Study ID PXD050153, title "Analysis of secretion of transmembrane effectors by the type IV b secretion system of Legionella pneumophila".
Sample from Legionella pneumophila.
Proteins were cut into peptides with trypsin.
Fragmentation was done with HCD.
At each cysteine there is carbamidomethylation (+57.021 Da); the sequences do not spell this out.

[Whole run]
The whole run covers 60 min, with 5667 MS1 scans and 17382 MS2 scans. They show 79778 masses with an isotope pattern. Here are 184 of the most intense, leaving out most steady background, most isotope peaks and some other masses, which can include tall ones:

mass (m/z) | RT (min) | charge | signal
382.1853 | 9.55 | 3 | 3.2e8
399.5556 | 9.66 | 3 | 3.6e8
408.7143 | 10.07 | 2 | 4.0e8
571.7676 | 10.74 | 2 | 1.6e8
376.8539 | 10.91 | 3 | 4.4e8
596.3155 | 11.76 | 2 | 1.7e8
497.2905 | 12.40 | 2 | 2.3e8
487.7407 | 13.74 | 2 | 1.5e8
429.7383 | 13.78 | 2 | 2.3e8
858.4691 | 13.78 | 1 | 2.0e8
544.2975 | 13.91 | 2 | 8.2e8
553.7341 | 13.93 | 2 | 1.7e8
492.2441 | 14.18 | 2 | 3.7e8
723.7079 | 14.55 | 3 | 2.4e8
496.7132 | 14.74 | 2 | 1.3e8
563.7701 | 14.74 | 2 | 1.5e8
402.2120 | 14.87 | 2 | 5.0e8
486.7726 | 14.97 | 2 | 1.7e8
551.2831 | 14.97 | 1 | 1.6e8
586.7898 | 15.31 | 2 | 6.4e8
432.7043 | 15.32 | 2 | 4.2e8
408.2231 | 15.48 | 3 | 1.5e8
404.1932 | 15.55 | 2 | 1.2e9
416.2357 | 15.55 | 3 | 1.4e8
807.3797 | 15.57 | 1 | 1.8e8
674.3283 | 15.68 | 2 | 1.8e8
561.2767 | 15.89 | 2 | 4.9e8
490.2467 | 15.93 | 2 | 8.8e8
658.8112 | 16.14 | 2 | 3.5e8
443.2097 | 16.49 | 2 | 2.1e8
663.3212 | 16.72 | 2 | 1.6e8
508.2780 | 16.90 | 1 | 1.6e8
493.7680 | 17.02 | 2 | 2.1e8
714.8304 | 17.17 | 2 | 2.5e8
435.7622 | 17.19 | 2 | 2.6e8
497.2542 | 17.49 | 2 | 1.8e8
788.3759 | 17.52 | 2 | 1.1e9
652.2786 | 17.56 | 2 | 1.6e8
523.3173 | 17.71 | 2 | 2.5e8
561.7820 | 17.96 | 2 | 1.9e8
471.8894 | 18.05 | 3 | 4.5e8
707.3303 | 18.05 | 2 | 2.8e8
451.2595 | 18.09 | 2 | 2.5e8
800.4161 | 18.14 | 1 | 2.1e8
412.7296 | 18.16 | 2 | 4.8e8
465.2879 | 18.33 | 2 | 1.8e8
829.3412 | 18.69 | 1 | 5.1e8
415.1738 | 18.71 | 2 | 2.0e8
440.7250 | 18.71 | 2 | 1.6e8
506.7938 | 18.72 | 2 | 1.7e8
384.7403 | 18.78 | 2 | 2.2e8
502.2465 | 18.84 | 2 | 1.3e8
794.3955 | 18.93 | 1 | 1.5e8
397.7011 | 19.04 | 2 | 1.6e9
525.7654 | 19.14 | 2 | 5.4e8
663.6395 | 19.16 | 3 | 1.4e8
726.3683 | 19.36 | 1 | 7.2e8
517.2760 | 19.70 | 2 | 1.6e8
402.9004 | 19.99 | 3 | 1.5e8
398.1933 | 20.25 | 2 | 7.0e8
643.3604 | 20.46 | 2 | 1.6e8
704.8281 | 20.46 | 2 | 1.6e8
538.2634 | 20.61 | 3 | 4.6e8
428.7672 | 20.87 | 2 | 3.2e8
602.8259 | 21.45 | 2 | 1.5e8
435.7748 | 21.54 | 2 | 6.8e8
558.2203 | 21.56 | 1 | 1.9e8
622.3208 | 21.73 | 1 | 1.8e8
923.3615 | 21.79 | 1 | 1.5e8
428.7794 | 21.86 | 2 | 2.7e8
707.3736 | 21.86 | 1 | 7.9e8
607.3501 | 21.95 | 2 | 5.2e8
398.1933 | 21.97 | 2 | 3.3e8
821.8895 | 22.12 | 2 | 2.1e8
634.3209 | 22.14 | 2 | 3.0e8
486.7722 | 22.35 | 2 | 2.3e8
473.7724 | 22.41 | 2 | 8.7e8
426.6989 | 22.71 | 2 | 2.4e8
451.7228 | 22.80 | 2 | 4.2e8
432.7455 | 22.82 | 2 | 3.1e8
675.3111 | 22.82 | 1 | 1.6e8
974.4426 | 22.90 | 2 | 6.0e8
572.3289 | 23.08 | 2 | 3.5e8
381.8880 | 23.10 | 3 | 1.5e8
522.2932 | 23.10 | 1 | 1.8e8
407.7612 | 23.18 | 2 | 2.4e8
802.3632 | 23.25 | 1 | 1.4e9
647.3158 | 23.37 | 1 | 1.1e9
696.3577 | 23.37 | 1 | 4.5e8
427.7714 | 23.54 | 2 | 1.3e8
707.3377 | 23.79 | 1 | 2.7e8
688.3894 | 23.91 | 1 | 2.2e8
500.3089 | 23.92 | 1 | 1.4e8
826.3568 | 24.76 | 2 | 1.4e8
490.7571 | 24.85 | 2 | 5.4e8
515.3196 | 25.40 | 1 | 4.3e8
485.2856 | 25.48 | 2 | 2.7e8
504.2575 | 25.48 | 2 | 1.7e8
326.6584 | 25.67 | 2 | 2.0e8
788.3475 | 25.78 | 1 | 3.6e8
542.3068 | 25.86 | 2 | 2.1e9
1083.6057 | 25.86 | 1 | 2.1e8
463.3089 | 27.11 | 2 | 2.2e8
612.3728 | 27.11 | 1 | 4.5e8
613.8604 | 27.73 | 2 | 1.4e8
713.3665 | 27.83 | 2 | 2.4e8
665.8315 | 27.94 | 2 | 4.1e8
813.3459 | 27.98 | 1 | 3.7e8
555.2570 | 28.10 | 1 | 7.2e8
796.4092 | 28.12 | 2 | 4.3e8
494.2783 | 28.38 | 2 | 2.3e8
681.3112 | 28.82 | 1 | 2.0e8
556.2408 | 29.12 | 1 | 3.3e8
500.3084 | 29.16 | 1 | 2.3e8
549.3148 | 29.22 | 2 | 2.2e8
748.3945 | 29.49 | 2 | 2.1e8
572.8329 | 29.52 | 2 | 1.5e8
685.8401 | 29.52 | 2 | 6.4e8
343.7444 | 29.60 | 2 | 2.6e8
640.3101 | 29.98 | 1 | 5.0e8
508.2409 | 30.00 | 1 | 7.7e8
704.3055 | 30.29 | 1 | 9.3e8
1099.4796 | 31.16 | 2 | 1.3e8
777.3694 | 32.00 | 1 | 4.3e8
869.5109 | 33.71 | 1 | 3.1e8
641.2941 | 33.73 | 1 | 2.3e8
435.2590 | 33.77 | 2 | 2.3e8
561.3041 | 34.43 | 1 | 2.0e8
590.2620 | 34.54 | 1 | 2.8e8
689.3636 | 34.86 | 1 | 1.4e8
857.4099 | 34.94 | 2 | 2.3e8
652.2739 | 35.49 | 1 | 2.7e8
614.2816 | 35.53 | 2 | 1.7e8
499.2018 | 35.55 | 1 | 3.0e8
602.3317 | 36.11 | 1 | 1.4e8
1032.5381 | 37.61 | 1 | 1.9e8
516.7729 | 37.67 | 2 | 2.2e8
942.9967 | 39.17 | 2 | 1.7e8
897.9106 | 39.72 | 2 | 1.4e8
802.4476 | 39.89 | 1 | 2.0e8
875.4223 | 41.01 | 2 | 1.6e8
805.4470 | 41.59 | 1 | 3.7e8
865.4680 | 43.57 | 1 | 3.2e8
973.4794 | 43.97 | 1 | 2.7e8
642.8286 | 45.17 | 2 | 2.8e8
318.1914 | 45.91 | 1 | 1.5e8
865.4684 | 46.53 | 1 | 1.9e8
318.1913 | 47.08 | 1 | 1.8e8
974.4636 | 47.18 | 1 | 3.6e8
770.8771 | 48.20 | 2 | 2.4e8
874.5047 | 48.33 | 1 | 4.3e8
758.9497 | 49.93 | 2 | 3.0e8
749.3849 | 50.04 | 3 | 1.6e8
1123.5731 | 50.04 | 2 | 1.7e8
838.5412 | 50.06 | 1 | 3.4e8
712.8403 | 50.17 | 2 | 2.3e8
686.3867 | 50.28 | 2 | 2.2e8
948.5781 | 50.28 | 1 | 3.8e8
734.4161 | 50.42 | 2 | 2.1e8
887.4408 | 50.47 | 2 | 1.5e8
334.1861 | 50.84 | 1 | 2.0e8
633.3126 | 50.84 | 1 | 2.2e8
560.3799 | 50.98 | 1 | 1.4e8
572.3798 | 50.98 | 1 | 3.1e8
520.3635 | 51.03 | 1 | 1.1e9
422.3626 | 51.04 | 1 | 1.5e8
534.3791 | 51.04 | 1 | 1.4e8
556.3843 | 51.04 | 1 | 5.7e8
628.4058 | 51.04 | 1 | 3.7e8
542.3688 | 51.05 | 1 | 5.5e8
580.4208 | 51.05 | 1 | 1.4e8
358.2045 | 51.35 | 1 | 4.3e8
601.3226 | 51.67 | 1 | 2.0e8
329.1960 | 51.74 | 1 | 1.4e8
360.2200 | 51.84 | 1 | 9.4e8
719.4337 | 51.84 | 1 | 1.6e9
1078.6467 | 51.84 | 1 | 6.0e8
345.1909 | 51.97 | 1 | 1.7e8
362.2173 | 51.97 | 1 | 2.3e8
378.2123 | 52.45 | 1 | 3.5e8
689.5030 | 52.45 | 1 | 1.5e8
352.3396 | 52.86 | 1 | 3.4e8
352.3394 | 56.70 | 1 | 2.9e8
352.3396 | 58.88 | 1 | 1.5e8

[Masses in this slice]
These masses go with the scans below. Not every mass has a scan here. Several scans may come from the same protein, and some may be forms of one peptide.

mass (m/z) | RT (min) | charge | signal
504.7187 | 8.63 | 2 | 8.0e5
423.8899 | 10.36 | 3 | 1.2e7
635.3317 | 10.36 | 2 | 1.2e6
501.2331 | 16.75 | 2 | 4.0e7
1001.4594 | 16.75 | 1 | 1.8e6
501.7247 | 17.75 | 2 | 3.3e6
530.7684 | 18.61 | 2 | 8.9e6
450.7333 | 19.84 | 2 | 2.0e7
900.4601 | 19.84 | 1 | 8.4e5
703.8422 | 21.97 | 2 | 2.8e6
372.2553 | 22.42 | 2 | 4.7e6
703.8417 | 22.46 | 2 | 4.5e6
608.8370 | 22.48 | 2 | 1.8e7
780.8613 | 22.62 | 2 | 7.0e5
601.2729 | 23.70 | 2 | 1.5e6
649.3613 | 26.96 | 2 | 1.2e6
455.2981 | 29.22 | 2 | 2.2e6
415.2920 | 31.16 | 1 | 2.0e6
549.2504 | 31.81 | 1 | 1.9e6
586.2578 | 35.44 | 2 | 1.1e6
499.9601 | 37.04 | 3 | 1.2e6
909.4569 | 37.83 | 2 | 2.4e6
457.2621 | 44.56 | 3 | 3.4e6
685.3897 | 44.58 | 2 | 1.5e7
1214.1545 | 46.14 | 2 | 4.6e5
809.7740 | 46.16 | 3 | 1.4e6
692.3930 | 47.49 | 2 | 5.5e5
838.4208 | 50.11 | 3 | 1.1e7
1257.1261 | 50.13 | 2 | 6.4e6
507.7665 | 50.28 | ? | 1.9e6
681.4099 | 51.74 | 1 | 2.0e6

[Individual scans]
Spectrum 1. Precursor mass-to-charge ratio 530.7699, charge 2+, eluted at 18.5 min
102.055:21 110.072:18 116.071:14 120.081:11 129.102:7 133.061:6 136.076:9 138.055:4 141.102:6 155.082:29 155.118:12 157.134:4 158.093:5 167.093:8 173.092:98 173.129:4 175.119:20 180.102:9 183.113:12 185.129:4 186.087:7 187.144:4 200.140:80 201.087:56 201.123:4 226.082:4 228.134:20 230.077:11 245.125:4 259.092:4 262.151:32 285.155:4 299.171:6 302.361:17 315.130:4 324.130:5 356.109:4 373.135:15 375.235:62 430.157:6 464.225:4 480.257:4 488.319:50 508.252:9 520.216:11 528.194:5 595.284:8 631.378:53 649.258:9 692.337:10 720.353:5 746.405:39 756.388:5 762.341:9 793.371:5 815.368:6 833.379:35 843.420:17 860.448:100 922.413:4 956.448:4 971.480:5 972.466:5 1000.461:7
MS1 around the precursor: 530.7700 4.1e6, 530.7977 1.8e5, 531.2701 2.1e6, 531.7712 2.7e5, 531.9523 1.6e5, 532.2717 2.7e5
Interpretation: AENDE(me)ILSR (strong)
Source protein: Agglutination protein (tolC, Q5ZXA5)
Labelled peaks: y1 +R 175.119, y2 +S 262.151, y3 +L 375.235, y4 +I 488.319, y5 +E(me) 631.378, y6 +D 746.405, y7 +N 860.448, b2 +AE 201.087, b3 +N 315.130, b4 +D 430.157, y1-NH3 158.093, y2-NH3 245.125, y7-NH3 843.420, y8-H2O 971.480, y8-NH3 972.466, a2 173.092, int LS-CO 173.129, int LS-H2O 183.113, int LS 201.123, int ND 230.077, int DE(me) 259.092, int NDE(me) 373.135, immonium E 102.055

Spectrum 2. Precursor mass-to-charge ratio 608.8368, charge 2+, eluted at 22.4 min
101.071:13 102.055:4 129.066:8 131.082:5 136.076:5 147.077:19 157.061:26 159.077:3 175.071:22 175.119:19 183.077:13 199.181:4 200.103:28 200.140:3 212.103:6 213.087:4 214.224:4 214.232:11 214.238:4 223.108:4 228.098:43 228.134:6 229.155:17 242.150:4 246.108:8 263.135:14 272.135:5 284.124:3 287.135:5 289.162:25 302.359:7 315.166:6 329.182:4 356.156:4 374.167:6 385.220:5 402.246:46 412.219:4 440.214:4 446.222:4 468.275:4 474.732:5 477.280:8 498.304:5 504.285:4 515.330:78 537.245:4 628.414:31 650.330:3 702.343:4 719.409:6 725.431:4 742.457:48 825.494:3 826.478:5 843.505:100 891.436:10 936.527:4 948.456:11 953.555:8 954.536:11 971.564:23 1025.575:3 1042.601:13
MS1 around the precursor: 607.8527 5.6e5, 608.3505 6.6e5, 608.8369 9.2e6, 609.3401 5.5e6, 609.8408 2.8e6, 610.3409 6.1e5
Interpretation: SSAQTNILLNR (very strong)
Source protein: Agglutination protein (tolC, Q5ZXA5)
Labelled peaks: y1 +R 175.119, y2 +N 289.162, y3 +L 402.246, y4 +L 515.330, y5 +I 628.414, y6 +N 742.457, y7 +T 843.505, y8 +Q 971.564, y9 +A 1042.601, b2 +SS 175.071, b3 +A 246.108, b4 +Q 374.167, b7 +TNI 702.343, y2-NH3 272.135, y3-NH3 385.220, y4-NH3 498.304, y6-NH3 725.431, y7-H2O 825.494, y7-NH3 826.478, y8-H2O 953.555, y8-NH3 954.536, y8-H2O 2+ 477.280, y9-NH3 1025.575, b2-H2O 157.061, b3-H2O 228.098, b4-H2O 356.156, a2 147.077, int SA-CO 131.082, int SA 159.077, int AQ 200.103, int NI-CO 200.140, int NI 228.134, int SAQ 287.135, int TNI 329.182, immonium Q 101.071

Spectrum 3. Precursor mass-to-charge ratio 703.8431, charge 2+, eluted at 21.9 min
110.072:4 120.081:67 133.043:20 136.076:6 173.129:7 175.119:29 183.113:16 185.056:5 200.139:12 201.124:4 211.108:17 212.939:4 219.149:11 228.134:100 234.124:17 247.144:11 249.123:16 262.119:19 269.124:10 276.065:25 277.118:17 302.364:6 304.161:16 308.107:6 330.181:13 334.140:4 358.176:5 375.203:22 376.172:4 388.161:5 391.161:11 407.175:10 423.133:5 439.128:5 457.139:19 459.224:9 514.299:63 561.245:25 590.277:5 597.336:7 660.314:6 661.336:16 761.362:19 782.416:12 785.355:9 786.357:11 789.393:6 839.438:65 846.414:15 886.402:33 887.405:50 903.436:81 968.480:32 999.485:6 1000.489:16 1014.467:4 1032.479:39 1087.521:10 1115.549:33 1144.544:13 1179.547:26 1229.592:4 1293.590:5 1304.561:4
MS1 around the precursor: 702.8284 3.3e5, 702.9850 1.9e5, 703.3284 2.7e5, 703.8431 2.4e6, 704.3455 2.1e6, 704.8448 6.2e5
Interpretation: INFEGGQM(ox)PIQ(deam)R (very strong)
Source protein: Large ribosomal subunit protein uL15 (rplO, Q5ZYM4)
Labelled peaks: y1 +R 175.119, y2 +Q(deam) 304.161, y4 +PI 514.299, y5 +M(ox) 661.336, y6 +Q 789.393, y7 +G 846.414, y8 +G 903.436, y9 +E 1032.479, y10 +F 1179.547, y10 2+ 590.277, y11 +N 1293.590, b2 +IN 228.134, b3 +F 375.203, y5-CH4SO 597.336, y7-CH4SO 782.416, y8-CH4SO 839.438, y8-NH3 886.402, y9-CH4SO 968.480, y9-H2O 1014.467, y10-CH4SO 1115.549, y11-CH4SO 1229.592, b2-NH3 211.108, b3-NH3 358.176, a2 200.139, int NF-CO 234.124, int FE-CO 249.123, int NF 262.119, int FE 277.118, int FEG 334.140, int NFE 391.161, immonium F 120.081

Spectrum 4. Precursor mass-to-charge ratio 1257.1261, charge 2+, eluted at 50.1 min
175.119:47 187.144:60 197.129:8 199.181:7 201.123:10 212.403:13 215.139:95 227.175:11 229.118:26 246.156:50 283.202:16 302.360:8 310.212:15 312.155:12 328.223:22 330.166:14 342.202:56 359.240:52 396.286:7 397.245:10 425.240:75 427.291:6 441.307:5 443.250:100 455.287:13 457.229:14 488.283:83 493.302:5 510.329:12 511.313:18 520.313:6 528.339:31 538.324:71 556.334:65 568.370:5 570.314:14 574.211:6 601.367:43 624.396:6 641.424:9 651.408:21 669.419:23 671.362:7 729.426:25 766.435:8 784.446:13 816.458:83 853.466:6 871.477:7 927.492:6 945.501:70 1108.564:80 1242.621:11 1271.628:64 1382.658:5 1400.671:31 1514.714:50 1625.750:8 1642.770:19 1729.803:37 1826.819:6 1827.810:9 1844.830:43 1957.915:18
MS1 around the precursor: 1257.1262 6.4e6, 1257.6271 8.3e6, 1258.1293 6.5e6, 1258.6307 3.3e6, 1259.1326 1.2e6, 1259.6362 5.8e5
Interpretation: TLLDLLDSQNEYYESQIELAR (very strong)
Source protein: Agglutination protein (tolC, Q5ZXA5)
Labelled peaks: y1 +R 175.119, y2 +A 246.156, y3 +L 359.240, y4 +E 488.283, y5 +I 601.367, y6 +Q 729.426, y7 +S 816.458, y8 +E 945.501, y9 +Y 1108.564, y10 +Y 1271.628, y11 +E 1400.671, y12 +N 1514.714, y13 +Q 1642.770, y14 +S 1729.803, y15 +D 1844.830, y16 +L 1957.915, b2 +TL 215.139, b3 +L 328.223, b4 +D 443.250, b5 +L 556.334, b6 +L 669.419, b7 +D 784.446, b8 +S 871.477, b11 +QNE 1242.621, y8-H2O 927.492, y11-H2O 1382.658, y13-NH3 1625.750, y15-H2O 1826.819, y15-NH3 1827.810, b2-H2O 197.129, b3-H2O 310.212, b4-H2O 425.240, b5-H2O 538.324, b6-H2O 651.408, b7-H2O 766.435, b8-H2O 853.466, a2 187.144, a5 528.339, a6 641.424, int LL-CO 199.181, int LD-CO 201.123, int LL 227.175, int LD 229.118, int LLD 342.202, int LLDL 455.287, int DLLD 457.229

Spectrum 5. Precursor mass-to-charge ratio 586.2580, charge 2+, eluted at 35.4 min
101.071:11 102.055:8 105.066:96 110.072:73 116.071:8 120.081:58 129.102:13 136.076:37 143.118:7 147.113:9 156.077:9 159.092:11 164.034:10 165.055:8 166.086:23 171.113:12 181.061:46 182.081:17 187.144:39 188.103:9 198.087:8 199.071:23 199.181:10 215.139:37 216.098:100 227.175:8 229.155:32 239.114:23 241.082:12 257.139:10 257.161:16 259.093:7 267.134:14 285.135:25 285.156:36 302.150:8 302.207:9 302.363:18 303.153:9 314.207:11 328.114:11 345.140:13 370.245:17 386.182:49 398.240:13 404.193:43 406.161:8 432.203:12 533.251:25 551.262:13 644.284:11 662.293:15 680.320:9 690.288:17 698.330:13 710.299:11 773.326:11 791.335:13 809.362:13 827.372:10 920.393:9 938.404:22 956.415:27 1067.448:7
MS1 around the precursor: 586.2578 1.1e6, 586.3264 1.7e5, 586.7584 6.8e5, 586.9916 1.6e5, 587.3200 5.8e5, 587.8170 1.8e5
Interpretation: SQEEFFHTF (very strong)
Source protein: Chromosomal replication initiator protein DnaA (dnaA, Q5ZZK8)
Labelled peaks: y1 +F 166.086, y2 +T 267.134, y3 +H 404.193, y4 +F 551.262, y5 +F 698.330, y6 +E 827.372, y7 +E 956.415, b2 +SQ 216.098, b3 +E 345.140, y3-H2O 386.182, y4-H2O 533.251, y5-H2O 680.320, y6-H2O 809.362, y7-H2O 938.404, y8-NH3 1067.448, b2-H2O 198.087, b2-NH3 199.071, b3-NH3 328.114, a2 188.103, int HT 239.114, int EE-H2O 241.082, int FH-CO 257.139, int EE 259.093, int FH 285.135, int EEF 406.161, int FFH 432.203, immonium Q 101.071, immonium E 102.055, immonium H 110.072, immonium F 120.081

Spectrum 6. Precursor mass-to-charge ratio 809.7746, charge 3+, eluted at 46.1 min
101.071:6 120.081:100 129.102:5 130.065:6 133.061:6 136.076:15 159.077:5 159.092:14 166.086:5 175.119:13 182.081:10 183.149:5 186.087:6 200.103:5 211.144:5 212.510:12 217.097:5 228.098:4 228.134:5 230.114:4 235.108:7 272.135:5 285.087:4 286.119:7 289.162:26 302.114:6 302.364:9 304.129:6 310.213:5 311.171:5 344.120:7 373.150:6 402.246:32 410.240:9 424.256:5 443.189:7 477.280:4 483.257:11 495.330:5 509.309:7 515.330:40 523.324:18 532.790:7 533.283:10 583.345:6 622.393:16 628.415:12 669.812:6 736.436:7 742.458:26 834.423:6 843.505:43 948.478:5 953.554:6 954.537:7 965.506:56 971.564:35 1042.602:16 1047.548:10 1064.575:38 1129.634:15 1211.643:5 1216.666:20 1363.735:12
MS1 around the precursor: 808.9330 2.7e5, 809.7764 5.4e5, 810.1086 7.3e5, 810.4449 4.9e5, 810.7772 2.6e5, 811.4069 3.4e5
Compared with scan 2, the neutral mass is about 1210.64 Da heavier. Recurring here: that scan's y2, y3, y4, y5, y6, y7, y8 and y9.
Interpretation: LPVNVVNNDVFSSAQTNILLNR (very strong)
Source protein: Agglutination protein (tolC, Q5ZXA5)
Labelled peaks: y1 +R 175.119, y2 +N 289.162, y3 +L 402.246, y4 +L 515.330, y5 +I 628.415, y6 +N 742.458, y7 +T 843.505, y8 +Q 971.564, y9 +A 1042.602, y10 +S 1129.634, y11 +S 1216.666, y12 +F 1363.735, b2 +LP 211.144, b3 +V 310.213, b4 +N 424.256, b5 +V 523.324, b6 +V 622.393, b7 +N 736.436, b9 +ND 965.506, b10 +V 1064.575, b11 +F 1211.643, y2-NH3 272.135, y8-H2O 953.554, y8-NH3 954.537, y8-H2O 2+ 477.280, b9-NH3 948.478, b10-NH3 1047.548, a2 183.149, a5 495.330, int SA 159.077, int AQ 200.103, int FS-H2O 217.097, int NI 228.134, int QT 230.114, int FS 235.108, int PVN 311.171, int NND 344.120, int PVNV 410.240, int VNND 443.189, int PVNVV 509.309, immonium Q 101.071, immonium F 120.081

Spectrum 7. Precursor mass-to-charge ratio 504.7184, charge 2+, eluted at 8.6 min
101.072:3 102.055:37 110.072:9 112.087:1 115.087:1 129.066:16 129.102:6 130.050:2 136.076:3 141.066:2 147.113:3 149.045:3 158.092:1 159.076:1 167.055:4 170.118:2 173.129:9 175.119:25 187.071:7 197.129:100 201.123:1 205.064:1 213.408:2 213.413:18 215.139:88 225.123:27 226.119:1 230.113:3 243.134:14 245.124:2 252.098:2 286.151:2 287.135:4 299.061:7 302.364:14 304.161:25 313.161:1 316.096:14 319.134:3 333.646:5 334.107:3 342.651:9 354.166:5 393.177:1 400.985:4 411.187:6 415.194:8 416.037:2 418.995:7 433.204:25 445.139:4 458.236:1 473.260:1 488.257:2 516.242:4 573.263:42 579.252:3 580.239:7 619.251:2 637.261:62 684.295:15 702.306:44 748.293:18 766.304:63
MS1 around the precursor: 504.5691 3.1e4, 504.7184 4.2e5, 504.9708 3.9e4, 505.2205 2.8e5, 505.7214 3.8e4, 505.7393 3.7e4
Interpretation: EIEGM(ox)EER (very strong)
Source protein: Chromosomal replication initiator protein DnaA (dnaA, Q5ZZK8)
Labelled peaks: y1 +R 175.119, y2 +E 304.161, y3 +E 433.204, y4 +M(ox) 580.239, y5 +G 637.261, y5 2+ 319.134, y6 +E 766.304, b2 +EI 243.134, y1-NH3 158.092, y2-H2O 286.151, y2-NH3 287.135, y3-H2O 415.194, y4-CH4SO 516.242, y5-CH4SO 573.263, y5-H2O 619.251, y6-CH4SO 702.306, y6-H2O 748.293, b2-H2O 225.123, b3-H2O 354.166, b4-H2O 411.187, a1 102.055, a2 215.139, int EG-CO 159.076, int EG 187.071, int GM(ox) 205.064, int EGM(ox)-H2O 316.096, int EGM(ox) 334.107, immonium R-NH3 112.087

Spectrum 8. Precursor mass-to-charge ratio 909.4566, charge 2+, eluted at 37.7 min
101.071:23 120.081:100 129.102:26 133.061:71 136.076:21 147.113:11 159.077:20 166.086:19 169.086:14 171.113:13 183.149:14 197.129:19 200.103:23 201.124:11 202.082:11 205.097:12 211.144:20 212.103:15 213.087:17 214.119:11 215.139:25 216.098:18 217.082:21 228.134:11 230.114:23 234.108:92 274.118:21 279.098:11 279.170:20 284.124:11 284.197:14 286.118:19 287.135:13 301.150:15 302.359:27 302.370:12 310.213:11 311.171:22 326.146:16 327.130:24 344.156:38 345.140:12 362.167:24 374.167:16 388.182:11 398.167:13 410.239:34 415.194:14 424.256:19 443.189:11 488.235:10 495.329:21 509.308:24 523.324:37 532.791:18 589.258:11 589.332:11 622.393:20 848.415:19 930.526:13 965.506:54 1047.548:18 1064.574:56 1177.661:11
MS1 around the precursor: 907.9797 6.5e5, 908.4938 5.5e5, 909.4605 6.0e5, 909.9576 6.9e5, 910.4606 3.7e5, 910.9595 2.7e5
Relative to scan 6, this peptide measures about 609.40 Da lighter. Recurring here: that scan's b2, b3, b4, b5, b6, b9 and b10. Moved by the same mass: scan 6's y7 to 234.108 (y2 here), y8 to 362.167 (y3 here).
Interpretation: LPVNVVNNDVFSSAQTN (very strong)
Source protein: Agglutination protein (tolC, Q5ZXA5)
Labelled peaks: y1 +N 133.061, y2 +T 234.108, y3 +Q 362.167, b2 +LP 211.144, b3 +V 310.213, b4 +N 424.256, b5 +V 523.324, b6 +V 622.393, b9 +NND 965.506, b10 +V 1064.574, y2-H2O 216.098, y2-NH3 217.082, y3-H2O 344.156, y3-NH3 345.140, y4-H2O 415.194, y6-H2O 589.258, b10-NH3 1047.548, a2 183.149, a5 495.329, int SA 159.077, int PV 197.129, int AQ 200.103, int QT-H2O 212.103, int VN 214.119, int QT 230.114, int SAQ 287.135, int AQT 301.150, int PVN 311.171, int SSAQ 374.167, int SAQT 388.182, int PVNV 410.239, int VNND 443.189, int PVNVV 509.308, immonium Q 101.071, immonium F 120.081

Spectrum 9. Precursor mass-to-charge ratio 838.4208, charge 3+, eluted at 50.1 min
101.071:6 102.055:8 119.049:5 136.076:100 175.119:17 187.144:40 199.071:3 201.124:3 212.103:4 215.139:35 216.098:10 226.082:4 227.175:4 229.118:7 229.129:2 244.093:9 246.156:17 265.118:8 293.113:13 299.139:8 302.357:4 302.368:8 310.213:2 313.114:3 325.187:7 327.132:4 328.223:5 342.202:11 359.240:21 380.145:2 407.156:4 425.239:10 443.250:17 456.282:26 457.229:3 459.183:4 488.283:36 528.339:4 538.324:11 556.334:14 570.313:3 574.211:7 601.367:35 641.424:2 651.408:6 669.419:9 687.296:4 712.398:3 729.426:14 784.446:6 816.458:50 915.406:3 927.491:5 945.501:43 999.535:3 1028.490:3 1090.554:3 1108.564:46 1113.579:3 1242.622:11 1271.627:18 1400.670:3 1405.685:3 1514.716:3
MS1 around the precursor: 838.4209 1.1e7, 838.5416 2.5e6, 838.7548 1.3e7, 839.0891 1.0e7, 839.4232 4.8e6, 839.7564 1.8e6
Same neutral mass as scan 4, at another charge and at about the same time. Shared peaks include scan 4's y5, y6, y7, y8, y9, y10, y11 and y12.
Interpretation: TLLDLLDSQNEYYESQIELAR (very strong)
Source protein: Agglutination protein (tolC, Q5ZXA5)
Labelled peaks: y1 +R 175.119, y2 +A 246.156, y3 +L 359.240, y4 +E 488.283, y5 +I 601.367, y6 +Q 729.426, y7 +S 816.458, y8 +E 945.501, y9 +Y 1108.564, y10 +Y 1271.627, y11 +E 1400.670, y12 +N 1514.716, b2 +TL 215.139, b3 +L 328.223, b4 +D 443.250, b5 +L 556.334, b6 +L 669.419, b7 +D 784.446, b9 +SQ 999.535, b10 +N 1113.579, b11 +E 1242.622, b12 +Y 1405.685, y2-NH3 229.129, y6-NH3 712.398, y8-H2O 927.491, y9-H2O 1090.554, b3-H2O 310.213, b4-H2O 425.239, b5-H2O 538.324, b6-H2O 651.408, a2 187.144, a5 528.339, a6 641.424, int LD-CO 201.124, int SQ 216.098, int NE-H2O 226.082, int LL 227.175, int LD 229.118, int NE 244.093, int EY-CO 265.118, int EY 293.113, int YY-CO 299.139, int YY 327.132, int LLD 342.202, int YES 380.145, int NEY 407.156, int DLLD 457.229, int SQNE 459.183, immonium Q 101.071, immonium E 102.055, immonium Y 136.076

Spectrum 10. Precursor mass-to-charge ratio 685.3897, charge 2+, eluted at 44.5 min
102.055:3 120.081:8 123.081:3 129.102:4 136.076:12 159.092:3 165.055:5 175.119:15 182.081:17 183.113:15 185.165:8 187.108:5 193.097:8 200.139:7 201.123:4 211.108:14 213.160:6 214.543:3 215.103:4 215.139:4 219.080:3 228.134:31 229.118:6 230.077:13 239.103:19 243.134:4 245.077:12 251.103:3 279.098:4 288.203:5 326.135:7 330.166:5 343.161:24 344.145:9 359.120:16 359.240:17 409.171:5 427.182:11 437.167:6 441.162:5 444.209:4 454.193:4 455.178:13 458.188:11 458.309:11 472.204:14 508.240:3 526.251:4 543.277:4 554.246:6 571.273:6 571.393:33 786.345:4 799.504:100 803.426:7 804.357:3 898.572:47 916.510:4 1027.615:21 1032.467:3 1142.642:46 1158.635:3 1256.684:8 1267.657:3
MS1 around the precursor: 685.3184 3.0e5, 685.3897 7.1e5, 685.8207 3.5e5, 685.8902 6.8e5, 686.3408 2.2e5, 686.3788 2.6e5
Interpretation: LNDEVIDLVALR (very strong)
Source protein: Large ribosomal subunit protein uL15 (rplO, Q5ZYM4)
Labelled peaks: y1 +R 175.119, y2 +L 288.203, y3 +A 359.240, y4 +V 458.309, y5 +L 571.393, y7 +ID 799.504, y8 +V 898.572, y9 +E 1027.615, y10 +D 1142.642, y11 +N 1256.684, b2 +LN 228.134, b3 +D 343.161, b4 +E 472.204, b5 +V 571.273, b2-NH3 211.108, b3-NH3 326.135, b4-H2O 454.193, b4-NH3 455.178, b5-NH3 554.246, a2 200.139, a4 444.209, a5 543.277, int VI-CO 185.165, int EV-CO 201.123, int VI 213.160, int EV 229.118, int ND 230.077, int DE 245.077, int DEV 344.145, int NDE 359.120, int NDEV 458.188, immonium E 102.055

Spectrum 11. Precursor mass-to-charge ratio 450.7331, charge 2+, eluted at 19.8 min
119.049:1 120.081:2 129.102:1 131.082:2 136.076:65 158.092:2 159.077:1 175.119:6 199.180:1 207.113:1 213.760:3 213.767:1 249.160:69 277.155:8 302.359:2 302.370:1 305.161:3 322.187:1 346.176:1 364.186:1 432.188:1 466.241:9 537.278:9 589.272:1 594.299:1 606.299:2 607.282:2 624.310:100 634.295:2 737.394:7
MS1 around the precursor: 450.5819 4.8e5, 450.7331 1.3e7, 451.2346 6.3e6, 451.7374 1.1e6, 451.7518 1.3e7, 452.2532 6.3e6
Interpretation: YISAGSFR (very strong)
Source protein: Agglutination protein (tolC, Q5ZXA5)
Labelled peaks: y1 +R 175.119, y2 +F 322.187, y4 +GS 466.241, y5 +A 537.278, y6 +S 624.310, y7 +I 737.394, b2 +YI 277.155, b3 +S 364.186, y1-NH3 158.092, y2-NH3 305.161, y6-H2O 606.299, y6-NH3 607.282, b3-H2O 346.176, a2 249.160, int SA-CO 131.082, int SA 159.077, immonium F 120.081, immonium Y 136.076

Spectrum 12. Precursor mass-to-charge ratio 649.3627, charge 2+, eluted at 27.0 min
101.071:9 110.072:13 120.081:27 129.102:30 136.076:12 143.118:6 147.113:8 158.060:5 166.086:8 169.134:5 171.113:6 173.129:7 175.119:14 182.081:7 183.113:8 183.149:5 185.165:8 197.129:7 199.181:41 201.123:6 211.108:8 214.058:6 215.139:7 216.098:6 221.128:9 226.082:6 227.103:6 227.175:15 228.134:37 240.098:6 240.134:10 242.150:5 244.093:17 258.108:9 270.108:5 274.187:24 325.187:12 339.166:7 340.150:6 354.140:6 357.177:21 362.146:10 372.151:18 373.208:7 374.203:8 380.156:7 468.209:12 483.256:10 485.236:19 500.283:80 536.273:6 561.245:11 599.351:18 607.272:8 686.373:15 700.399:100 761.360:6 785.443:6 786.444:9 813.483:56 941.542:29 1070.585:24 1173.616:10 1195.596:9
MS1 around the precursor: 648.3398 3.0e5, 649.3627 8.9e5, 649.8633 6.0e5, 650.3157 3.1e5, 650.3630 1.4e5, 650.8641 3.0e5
Interpretation: INEQITVPEVR (very strong)
Source protein: Translation initiation factor IF-3 (infC, A0AAP3HAC7)
Labelled peaks: y1 +R 175.119, y2 +V 274.187, y4 +PE 500.283, y5 +V 599.351, y6 +T 700.399, y7 +I 813.483, y8 +Q 941.542, y9 +E 1070.585, b2 +IN 228.134, b3 +E 357.177, b4 +Q 485.236, y4-NH3 483.256, b2-NH3 211.108, b3-H2O 339.166, b3-NH3 340.150, b4-NH3 468.209, int VP-CO 169.134, int TV-CO 173.129, int TV-H2O 183.113, int VP 197.129, int TV 201.123, int IT 215.139, int NE-CO 216.098, int NE-H2O 226.082, int PE 227.103, int EQ-H2O 240.098, int QI 242.150, int NE 244.093, int EQ 258.108, int NEQ-H2O 354.140, int NEQ 372.151, immonium Q 101.071

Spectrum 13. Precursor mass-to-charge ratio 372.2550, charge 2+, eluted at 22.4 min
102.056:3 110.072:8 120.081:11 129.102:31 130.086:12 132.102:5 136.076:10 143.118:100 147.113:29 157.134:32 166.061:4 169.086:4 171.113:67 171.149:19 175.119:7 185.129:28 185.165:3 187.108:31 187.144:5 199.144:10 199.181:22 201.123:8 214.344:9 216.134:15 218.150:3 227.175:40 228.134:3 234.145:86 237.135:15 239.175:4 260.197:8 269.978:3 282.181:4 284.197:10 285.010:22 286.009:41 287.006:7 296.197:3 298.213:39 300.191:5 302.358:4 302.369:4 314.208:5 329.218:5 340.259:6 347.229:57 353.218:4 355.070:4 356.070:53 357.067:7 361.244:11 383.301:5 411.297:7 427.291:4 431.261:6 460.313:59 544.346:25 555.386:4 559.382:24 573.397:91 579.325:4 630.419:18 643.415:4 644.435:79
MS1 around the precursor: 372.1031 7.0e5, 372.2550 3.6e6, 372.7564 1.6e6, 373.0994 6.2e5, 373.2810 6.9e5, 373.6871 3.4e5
Interpretation: VAILISK (very strong)
Source protein: Chromosomal replication initiator protein DnaA (dnaA, Q5ZZK8)
Labelled peaks: y1 +K 147.113, y2 +S 234.145, y3 +I 347.229, y4 +L 460.313, y5 +I 573.397, y6 +A 644.435, b2 +VA 171.113, b3 +I 284.197, y1-H2O 129.102, y1-NH3 130.086, y2-H2O 216.134, y3-H2O 329.218, y5-H2O 555.386, y6-NH3 2+ 314.208, a2 143.118, int AI-CO 157.134, int AI 185.129, int IL-CO 199.181, int IS 201.123, int IL 227.175, int AIL 298.213, int ILI 340.259, int AILI 411.297, int ILIS 427.291

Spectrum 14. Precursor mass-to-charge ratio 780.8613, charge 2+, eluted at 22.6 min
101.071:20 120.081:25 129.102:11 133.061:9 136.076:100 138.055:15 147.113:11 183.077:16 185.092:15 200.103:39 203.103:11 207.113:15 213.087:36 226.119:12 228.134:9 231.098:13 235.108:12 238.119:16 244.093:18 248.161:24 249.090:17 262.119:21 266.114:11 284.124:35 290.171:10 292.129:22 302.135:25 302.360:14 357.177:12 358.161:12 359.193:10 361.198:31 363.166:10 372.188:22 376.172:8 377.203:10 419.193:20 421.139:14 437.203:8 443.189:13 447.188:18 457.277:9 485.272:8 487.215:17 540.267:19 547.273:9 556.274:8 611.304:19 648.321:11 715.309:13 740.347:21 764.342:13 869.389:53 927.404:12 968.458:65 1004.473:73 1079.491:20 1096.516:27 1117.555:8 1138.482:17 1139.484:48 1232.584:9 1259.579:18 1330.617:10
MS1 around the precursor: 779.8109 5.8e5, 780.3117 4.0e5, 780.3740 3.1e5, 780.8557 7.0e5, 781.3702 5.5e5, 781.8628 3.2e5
Interpretation: ETAYQVQ(deam)EAYETK (very strong)
Source protein: Agglutination protein (tolC, Q5ZXA5)
Labelled peaks: y1 +K 147.113, y2 +T 248.161, y3 +E 377.203, y4 +Y 540.267, y5 +A 611.304, y6 +E 740.347, y7 +Q(deam) 869.389, y8 +V 968.458, y9 +Q 1096.516, y10 +Y 1259.579, y11 +A 1330.617, b2 +ET 231.098, b3 +A 302.135, y1-H2O 129.102, y3-H2O 359.193, y9-NH3 1079.491, b2-H2O 213.087, b3-H2O 284.124, b4-H2O 447.188, a2 203.103, int AY-CO 207.113, int QV 228.134, int AY 235.108, int YQ 292.129, int QVQ(deam) 357.177, int VQ(deam)E 358.161, int AYQ 363.166, immonium Q 101.071, immonium Y 136.076

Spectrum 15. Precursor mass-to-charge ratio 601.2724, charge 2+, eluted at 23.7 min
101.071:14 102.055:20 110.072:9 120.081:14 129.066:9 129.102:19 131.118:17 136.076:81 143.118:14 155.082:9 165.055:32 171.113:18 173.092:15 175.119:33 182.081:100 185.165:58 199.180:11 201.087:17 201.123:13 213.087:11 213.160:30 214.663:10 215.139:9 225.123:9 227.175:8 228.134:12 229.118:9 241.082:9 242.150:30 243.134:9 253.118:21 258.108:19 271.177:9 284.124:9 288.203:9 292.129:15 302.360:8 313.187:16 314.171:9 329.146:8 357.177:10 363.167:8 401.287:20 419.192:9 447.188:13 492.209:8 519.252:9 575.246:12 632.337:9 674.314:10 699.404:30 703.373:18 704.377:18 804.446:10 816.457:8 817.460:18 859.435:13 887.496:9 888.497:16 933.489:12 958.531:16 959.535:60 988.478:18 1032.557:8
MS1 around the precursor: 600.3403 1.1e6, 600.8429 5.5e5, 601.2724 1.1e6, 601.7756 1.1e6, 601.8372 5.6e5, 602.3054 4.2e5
Interpretation: ETAYQVQEAY (weak)
Source protein: Agglutination protein (tolC, Q5ZXA5), if the peptide is right
Labelled peaks: y1 +Y 182.081, y2 +A 253.118, y4-H2O 492.209, b2-H2O 213.087, b3-H2O 284.124, b4-H2O 447.188, b5-H2O 575.246, b6-H2O 674.314, a1 102.055, int QEA 329.146, int VQE 357.177, int AYQ 363.167, int YQVQ 519.252, immonium Q 101.071, immonium Y 136.076

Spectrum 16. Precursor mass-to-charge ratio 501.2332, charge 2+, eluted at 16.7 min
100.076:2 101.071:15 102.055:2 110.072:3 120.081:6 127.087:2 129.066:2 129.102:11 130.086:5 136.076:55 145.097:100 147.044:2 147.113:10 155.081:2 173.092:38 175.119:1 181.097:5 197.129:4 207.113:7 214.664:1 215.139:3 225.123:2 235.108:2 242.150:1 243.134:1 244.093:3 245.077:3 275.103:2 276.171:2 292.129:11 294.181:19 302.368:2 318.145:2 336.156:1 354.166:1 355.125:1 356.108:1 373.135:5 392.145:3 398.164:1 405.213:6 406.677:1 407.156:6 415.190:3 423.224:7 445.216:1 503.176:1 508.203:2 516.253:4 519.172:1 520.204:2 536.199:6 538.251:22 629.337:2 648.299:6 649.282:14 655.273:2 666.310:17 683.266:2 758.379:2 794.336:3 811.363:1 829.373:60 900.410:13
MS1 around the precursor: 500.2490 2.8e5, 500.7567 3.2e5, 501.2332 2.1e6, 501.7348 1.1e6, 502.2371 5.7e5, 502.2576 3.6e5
Interpretation: TAYQDEFK (very strong)
Source protein: Agglutination protein (tolC, Q5ZXA5)
Labelled peaks: y1 +K 147.113, y2 +F 294.181, y3 +E 423.224, y4 +D 538.251, y5 +Q 666.310, y6 +Y 829.373, y6 2+ 415.190, y7 +A 900.410, b2 +TA 173.092, b3 +Y 336.156, y1-H2O 129.102, y1-NH3 130.086, y2-H2O 276.171, y3-H2O 405.213, y5-H2O 648.299, y5-NH3 649.282, y6-H2O 811.363, y6-NH3 2+ 406.677, b2-H2O 155.081, b3-H2O 318.145, a2 145.097, int AY-CO 207.113, int AY 235.108, int QD 244.093, int DE 245.077, int YQ 292.129, int QDE-H2O 355.125, int QDE 373.135, int DEF 392.145, int YQD 407.156, int QDEF 520.204, int YQDE 536.199, immonium Q 101.071, immonium E 102.055, immonium F 120.081, immonium Y 136.076

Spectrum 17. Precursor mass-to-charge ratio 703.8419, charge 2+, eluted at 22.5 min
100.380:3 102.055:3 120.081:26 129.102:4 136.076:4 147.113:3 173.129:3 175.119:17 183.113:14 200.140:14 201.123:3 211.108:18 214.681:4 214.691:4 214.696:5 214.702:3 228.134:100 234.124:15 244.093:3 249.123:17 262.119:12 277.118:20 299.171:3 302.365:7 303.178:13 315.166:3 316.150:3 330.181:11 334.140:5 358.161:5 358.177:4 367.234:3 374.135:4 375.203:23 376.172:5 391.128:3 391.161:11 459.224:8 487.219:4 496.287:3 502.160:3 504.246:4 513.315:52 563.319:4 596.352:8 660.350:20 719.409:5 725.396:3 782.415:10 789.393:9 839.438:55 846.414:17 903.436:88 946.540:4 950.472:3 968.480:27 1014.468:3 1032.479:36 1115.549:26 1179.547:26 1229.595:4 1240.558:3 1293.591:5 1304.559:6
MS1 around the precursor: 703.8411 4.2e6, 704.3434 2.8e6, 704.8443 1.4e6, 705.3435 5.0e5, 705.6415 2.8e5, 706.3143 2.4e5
Same precursor as scan 3. A modification may sit on another residue here, which would move the fragments between the two sites. Recurring here: that scan's b3, y1, y6, y7, y8, y9, y10 and y11.
Interpretation: INFEGGQ(deam)M(ox)PIQR (very strong)
Source protein: Large ribosomal subunit protein uL15 (rplO, Q5ZYM4)
Labelled peaks: y1 +R 175.119, y2 +Q 303.178, y4 +PI 513.315, y5 +M(ox) 660.350, y6 +Q(deam) 789.393, y7 +G 846.414, y8 +G 903.436, y9 +E 1032.479, y10 +F 1179.547, y11 +N 1293.591, b2 +IN 228.134, b3 +F 375.203, b4 +E 504.246, y4-NH3 496.287, y5-CH4SO 596.352, y6-CH4SO 725.396, y7-CH4SO 782.415, y8-CH4SO 839.438, y9-CH4SO 968.480, y9-H2O 1014.468, y10-CH4SO 1115.549, y11-CH4SO 1229.595, b2-NH3 211.108, b3-NH3 358.177, b4-NH3 487.219, a2 200.140, int NF-CO 234.124, int EGG 244.093, int FE-CO 249.123, int NF 262.119, int FE 277.118, int FEG 334.140, int GGQ(deam)M(ox) 391.128, int NFE 391.161, immonium E 102.055, immonium F 120.081

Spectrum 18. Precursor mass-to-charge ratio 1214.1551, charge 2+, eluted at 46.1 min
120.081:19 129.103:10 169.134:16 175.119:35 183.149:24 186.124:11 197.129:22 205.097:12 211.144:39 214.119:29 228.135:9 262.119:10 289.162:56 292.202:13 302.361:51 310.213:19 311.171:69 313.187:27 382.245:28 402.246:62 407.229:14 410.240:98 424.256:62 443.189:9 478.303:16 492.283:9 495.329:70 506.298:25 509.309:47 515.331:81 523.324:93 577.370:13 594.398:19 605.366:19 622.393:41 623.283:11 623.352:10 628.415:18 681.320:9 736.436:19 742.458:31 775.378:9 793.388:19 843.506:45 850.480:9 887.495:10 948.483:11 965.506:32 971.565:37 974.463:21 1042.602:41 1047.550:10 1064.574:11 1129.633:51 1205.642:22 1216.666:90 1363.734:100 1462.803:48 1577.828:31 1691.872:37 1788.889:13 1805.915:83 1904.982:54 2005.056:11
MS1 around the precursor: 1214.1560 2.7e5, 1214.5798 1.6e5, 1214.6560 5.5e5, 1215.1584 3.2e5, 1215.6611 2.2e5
Same neutral mass as scan 6, in a different charge state and at about the same time. Recurring here: that scan's y5, y6, y7, y8, y9, y10, y11 and y12.
Interpretation: LPVNVVNNDVFSSAQTNILLNR (very strong)
Source protein: Agglutination protein (tolC, Q5ZXA5)
Labelled peaks: y1 +R 175.119, y2 +N 289.162, y3 +L 402.246, y4 +L 515.331, y5 +I 628.415, y6 +N 742.458, y7 +T 843.506, y8 +Q 971.565, y9 +A 1042.602, y10 +S 1129.633, y11 +S 1216.666, y12 +F 1363.734, y13 +V 1462.803, y14 +D 1577.828, y15 +N 1691.872, y16 +N 1805.915, y17 +V 1904.982, b2 +LP 211.144, b3 +V 310.213, b4 +N 424.256, b5 +V 523.324, b6 +V 622.393, b7 +N 736.436, b8 +N 850.480, b9 +D 965.506, b10 +V 1064.574, y16-NH3 1788.889, b3-H2O 292.202, b4-NH3 407.229, b5-NH3 506.298, b6-NH3 605.366, b9-NH3 948.483, b10-NH3 1047.550, a2 183.149, a5 495.329, a6 594.398, parent-NH3 2+ 1205.642, int PV-CO 169.134, int VN-CO 186.124, int PV 197.129, int VN 214.119, int NI 228.135, int PVN 311.171, int VNV 313.187, int PVNV 410.240, int VNND 443.189, int PVNVV 509.309, int PVNVVN 623.352, immonium F 120.081

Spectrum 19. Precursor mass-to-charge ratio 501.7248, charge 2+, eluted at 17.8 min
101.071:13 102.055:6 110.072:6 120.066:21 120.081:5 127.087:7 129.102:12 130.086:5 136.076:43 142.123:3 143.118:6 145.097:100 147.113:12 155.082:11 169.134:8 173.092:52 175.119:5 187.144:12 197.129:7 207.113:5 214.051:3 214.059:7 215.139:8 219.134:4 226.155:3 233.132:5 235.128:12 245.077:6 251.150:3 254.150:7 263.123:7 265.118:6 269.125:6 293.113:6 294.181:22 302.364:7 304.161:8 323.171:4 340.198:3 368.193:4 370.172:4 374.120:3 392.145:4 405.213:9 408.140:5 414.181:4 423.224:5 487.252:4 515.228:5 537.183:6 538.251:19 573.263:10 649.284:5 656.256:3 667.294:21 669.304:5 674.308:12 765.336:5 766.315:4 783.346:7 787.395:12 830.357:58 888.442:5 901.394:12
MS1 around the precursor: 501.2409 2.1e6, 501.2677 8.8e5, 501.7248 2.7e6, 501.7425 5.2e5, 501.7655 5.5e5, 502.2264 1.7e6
Against scan 16, the neutral mass is about 0.98 Da heavier. The peaks in common include that scan's b2, y1, y2, y3 and y4. Moved by the same mass: scan 16's y5 to 667.294, y6 to 830.357, y7 to 901.394.
Interpretation: TAYQ(deam)DEFK (very strong)
Source protein: Agglutination protein (tolC, Q5ZXA5)
Labelled peaks: y1 +K 147.113, y2 +F 294.181, y3 +E 423.224, y4 +D 538.251, y5 +Q(deam) 667.294, y6 +Y 830.357, y7 +A 901.394, b2 +TA 173.092, y1-H2O 129.102, y1-NH3 130.086, y3-H2O 405.213, y5-H2O 649.284, b2-H2O 155.082, a2 145.097, int Q(deam)D 245.077, int YQ(deam)-CO 265.118, int YQ(deam) 293.113, int Q(deam)DE 374.120, int DEF 392.145, int YQ(deam)D 408.140, int YQ(deam)DE 537.183, immonium E 102.055, immonium F 120.081, immonium Y 136.076

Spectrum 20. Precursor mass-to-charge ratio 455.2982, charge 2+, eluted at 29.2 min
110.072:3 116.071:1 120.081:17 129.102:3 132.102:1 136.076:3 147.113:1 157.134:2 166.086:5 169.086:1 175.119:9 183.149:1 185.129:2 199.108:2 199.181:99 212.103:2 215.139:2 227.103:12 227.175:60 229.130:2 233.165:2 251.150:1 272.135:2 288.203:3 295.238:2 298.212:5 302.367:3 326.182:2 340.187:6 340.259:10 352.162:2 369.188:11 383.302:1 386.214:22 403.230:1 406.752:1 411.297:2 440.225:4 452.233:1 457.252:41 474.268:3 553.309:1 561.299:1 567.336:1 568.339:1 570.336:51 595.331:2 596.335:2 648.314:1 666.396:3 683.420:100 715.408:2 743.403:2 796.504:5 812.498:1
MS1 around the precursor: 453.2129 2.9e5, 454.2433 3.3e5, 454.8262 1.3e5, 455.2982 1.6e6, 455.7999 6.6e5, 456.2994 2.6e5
Interpretation: LILLAPNR (very strong)
Source protein: Chromosomal replication initiator protein DnaA (dnaA, Q5ZZK8)
Labelled peaks: y1 +R 175.119, y3 +PN 386.214, y4 +A 457.252, y4 2+ 229.130, y5 +L 570.336, y6 +L 683.420, y7 +I 796.504, b2 +LI 227.175, b3 +L 340.259, y2-NH3 272.135, y3-NH3 369.188, y4-NH3 440.225, y5-NH3 553.309, y6-NH3 666.396, a2 199.181, int LA-CO 157.134, int LA 185.129, int PN 212.103, int LLA 298.212, int ILLA 411.297

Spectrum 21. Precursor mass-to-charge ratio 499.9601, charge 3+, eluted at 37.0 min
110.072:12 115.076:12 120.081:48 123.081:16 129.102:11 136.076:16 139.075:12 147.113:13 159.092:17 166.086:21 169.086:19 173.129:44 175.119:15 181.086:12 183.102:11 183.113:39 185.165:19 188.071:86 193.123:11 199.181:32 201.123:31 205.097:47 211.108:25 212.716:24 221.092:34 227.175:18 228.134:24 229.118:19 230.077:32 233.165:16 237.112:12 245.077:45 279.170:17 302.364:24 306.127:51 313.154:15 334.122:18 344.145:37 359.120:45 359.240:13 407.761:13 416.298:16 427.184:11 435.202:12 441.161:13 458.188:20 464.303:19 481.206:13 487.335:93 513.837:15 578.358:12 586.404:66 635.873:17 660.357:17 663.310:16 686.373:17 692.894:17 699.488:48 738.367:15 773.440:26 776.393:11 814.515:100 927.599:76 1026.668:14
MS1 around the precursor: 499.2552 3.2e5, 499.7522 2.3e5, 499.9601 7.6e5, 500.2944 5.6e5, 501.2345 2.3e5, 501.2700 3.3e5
Compared with scan 10, the neutral mass is about 128.09 Da heavier. Recurring here: that scan's b2. Moved by the same mass: scan 10's y2 to 416.298 (y3 here), y3 to 487.335 (y4 here), y4 to 586.404 (y5 here), y5 to 699.488 (y6 here), y7 to 927.599 (y8 here).
Interpretation: LNDEVIDLVALRK (very strong)
Source protein: Large ribosomal subunit protein uL15 (rplO, Q5ZYM4)
Labelled peaks: y1 +K 147.113, y3 +LR 416.298, y4 +A 487.335, y5 +V 586.404, y6 +L 699.488, y7 +D 814.515, y7 2+ 407.761, y8 +I 927.599, y8 2+ 464.303, y9 +V 1026.668, y9 2+ 513.837, y10 2+ +E 578.358, y11 2+ +D 635.873, y12 2+ +N 692.894, b2 +LN 228.134, y1-H2O 129.102, b2-NH3 211.108, int DEV 344.145, int NDE 359.120, int NDEV 458.188

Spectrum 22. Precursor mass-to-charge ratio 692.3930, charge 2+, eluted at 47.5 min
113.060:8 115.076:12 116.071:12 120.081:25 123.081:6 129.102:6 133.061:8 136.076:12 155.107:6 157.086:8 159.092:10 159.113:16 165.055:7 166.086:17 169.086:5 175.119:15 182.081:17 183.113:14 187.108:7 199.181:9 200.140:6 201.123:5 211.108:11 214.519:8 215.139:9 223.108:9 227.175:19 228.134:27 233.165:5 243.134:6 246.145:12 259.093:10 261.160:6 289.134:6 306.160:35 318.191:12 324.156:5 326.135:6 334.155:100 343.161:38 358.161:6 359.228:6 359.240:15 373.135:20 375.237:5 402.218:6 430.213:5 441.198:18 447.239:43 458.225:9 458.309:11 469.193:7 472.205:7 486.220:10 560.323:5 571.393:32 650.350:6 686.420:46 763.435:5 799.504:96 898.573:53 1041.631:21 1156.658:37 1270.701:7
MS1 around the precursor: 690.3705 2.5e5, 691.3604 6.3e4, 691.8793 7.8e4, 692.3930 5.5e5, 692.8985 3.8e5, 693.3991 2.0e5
Against scan 10, this peptide measures about 14.01 Da heavier. The peaks in common include scan 10's b2, b3, y1, y3, y4, y5, y7 and y8. Moved by the same mass: that scan's b4 to 486.220, y9 to 1041.631, y10 to 1156.658, y11 to 1270.701.
Interpretation: LNDE(me)VIDLVALR (strong)
Source protein: Large ribosomal subunit protein uL15 (rplO, Q5ZYM4)
Labelled peaks: y1 +R 175.119, y3 +AL 359.240, y4 +V 458.309, y5 +L 571.393, y6 +D 686.420, y7 +I 799.504, y8 +V 898.573, y9 +E(me) 1041.631, y10 +D 1156.658, y11 +N 1270.701, b2 +LN 228.134, b3 +D 343.161, b4 +E(me) 486.220, b2-NH3 211.108, b3-NH3 326.135, b4-NH3 469.193, a2 200.140, a4 458.225, int E(me)V-CO 215.139, int E(me)V 243.134, int DE(me) 259.093, int DE(me)V 358.161, int NDE(me) 373.135, int NDE(me)V 472.205

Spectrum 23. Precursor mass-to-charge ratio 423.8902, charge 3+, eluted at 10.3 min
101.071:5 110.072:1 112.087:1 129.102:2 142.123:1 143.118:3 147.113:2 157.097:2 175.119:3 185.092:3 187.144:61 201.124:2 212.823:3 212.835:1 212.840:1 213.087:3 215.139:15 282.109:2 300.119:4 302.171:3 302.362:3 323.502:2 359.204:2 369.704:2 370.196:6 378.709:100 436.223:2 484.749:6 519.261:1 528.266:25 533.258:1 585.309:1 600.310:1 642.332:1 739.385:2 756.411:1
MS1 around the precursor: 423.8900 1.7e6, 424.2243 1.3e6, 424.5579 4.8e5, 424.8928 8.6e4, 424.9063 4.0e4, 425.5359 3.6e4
Interpretation: TLSPDPGSRPSR (very strong)
Source protein: Large ribosomal subunit protein uL15 (rplO, Q5ZYM4)
Labelled peaks: y1 +R 175.119, y3 +PS 359.204, y7 756.411, y7 2+ 378.709, y8 2+ +D 436.223, y9 2+ +P 484.749, y9 3+ 323.502, y10 2+ +S 528.266, b2 +TL 215.139, b3 +S 302.171, y5-NH3 585.309, y6-NH3 642.332, y7-NH3 739.385, y7-H2O 2+ 369.704, y7-NH3 2+ 370.196, y10-H2O 2+ 519.261, a2 187.144, int SP-CO 157.097, int SP 185.092, int LS 201.124, int PD 213.087, int SPD-H2O 282.109, int SPD 300.119, immonium R-NH3 112.087

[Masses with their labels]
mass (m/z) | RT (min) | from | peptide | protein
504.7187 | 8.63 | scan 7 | EIEGM(ox)EER | dnaA
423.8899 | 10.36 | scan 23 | TLSPDPGSRPSR | rplO
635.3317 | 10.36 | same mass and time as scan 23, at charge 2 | TLSPDPGSRPSR | rplO
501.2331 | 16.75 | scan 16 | TAYQDEFK | tolC
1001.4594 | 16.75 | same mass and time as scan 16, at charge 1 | TAYQDEFK | tolC
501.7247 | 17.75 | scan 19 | TAYQ(deam)DEFK | tolC
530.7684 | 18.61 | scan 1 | AENDE(me)ILSR | tolC
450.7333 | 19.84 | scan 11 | YISAGSFR | tolC
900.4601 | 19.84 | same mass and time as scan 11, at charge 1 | YISAGSFR | tolC
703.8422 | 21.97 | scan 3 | INFEGGQM(ox)PIQ(deam)R | rplO
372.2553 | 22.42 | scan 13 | VAILISK | dnaA
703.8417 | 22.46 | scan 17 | INFEGGQ(deam)M(ox)PIQR | rplO
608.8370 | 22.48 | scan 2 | SSAQTNILLNR | tolC
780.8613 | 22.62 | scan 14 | ETAYQVQ(deam)EAYETK | tolC
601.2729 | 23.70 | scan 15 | ETAYQVQEAY (uncertain) | tolC, if the peptide is right
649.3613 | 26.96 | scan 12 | INEQITVPEVR | infC
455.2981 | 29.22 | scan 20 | LILLAPNR | dnaA
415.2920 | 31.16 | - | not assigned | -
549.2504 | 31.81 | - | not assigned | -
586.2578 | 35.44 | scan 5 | SQEEFFHTF | dnaA
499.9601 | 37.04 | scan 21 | LNDEVIDLVALRK | rplO
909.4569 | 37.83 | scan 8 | LPVNVVNNDVFSSAQTN | tolC
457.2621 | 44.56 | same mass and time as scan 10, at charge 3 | LNDEVIDLVALR | rplO
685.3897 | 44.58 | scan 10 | LNDEVIDLVALR | rplO
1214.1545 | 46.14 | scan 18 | LPVNVVNNDVFSSAQTNILLNR | tolC
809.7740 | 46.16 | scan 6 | LPVNVVNNDVFSSAQTNILLNR | tolC
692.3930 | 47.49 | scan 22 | LNDE(me)VIDLVALR | rplO
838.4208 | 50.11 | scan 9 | TLLDLLDSQNEYYESQIELAR | tolC
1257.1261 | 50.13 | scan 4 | TLLDLLDSQNEYYESQIELAR | tolC
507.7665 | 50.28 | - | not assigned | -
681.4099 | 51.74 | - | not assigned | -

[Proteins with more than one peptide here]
- Scans 1, 2, 4, 6, 8, 9, 11, 14, 16, 18 and 19: 8 peptides of Agglutination protein (tolC, Q5ZXA5). These scans cover residues 317-329, 369-376, 381-410, 428-449 and 499-506 of its 574 residues. Scan 15 may belong here too.
- Scans 3, 10, 17, 21, 22 and 23: 4 peptides of Large ribosomal subunit protein uL15 (rplO, Q5ZYM4). These scans cover residues 5-16, 48-59 and 85-97 of its 144 residues.
- Scans 5, 7, 13 and 20: 4 peptides of Chromosomal replication initiator protein DnaA (dnaA, Q5ZZK8). These scans cover residues 38-45, 231-239, 259-266 and 288-294 of its 452 residues.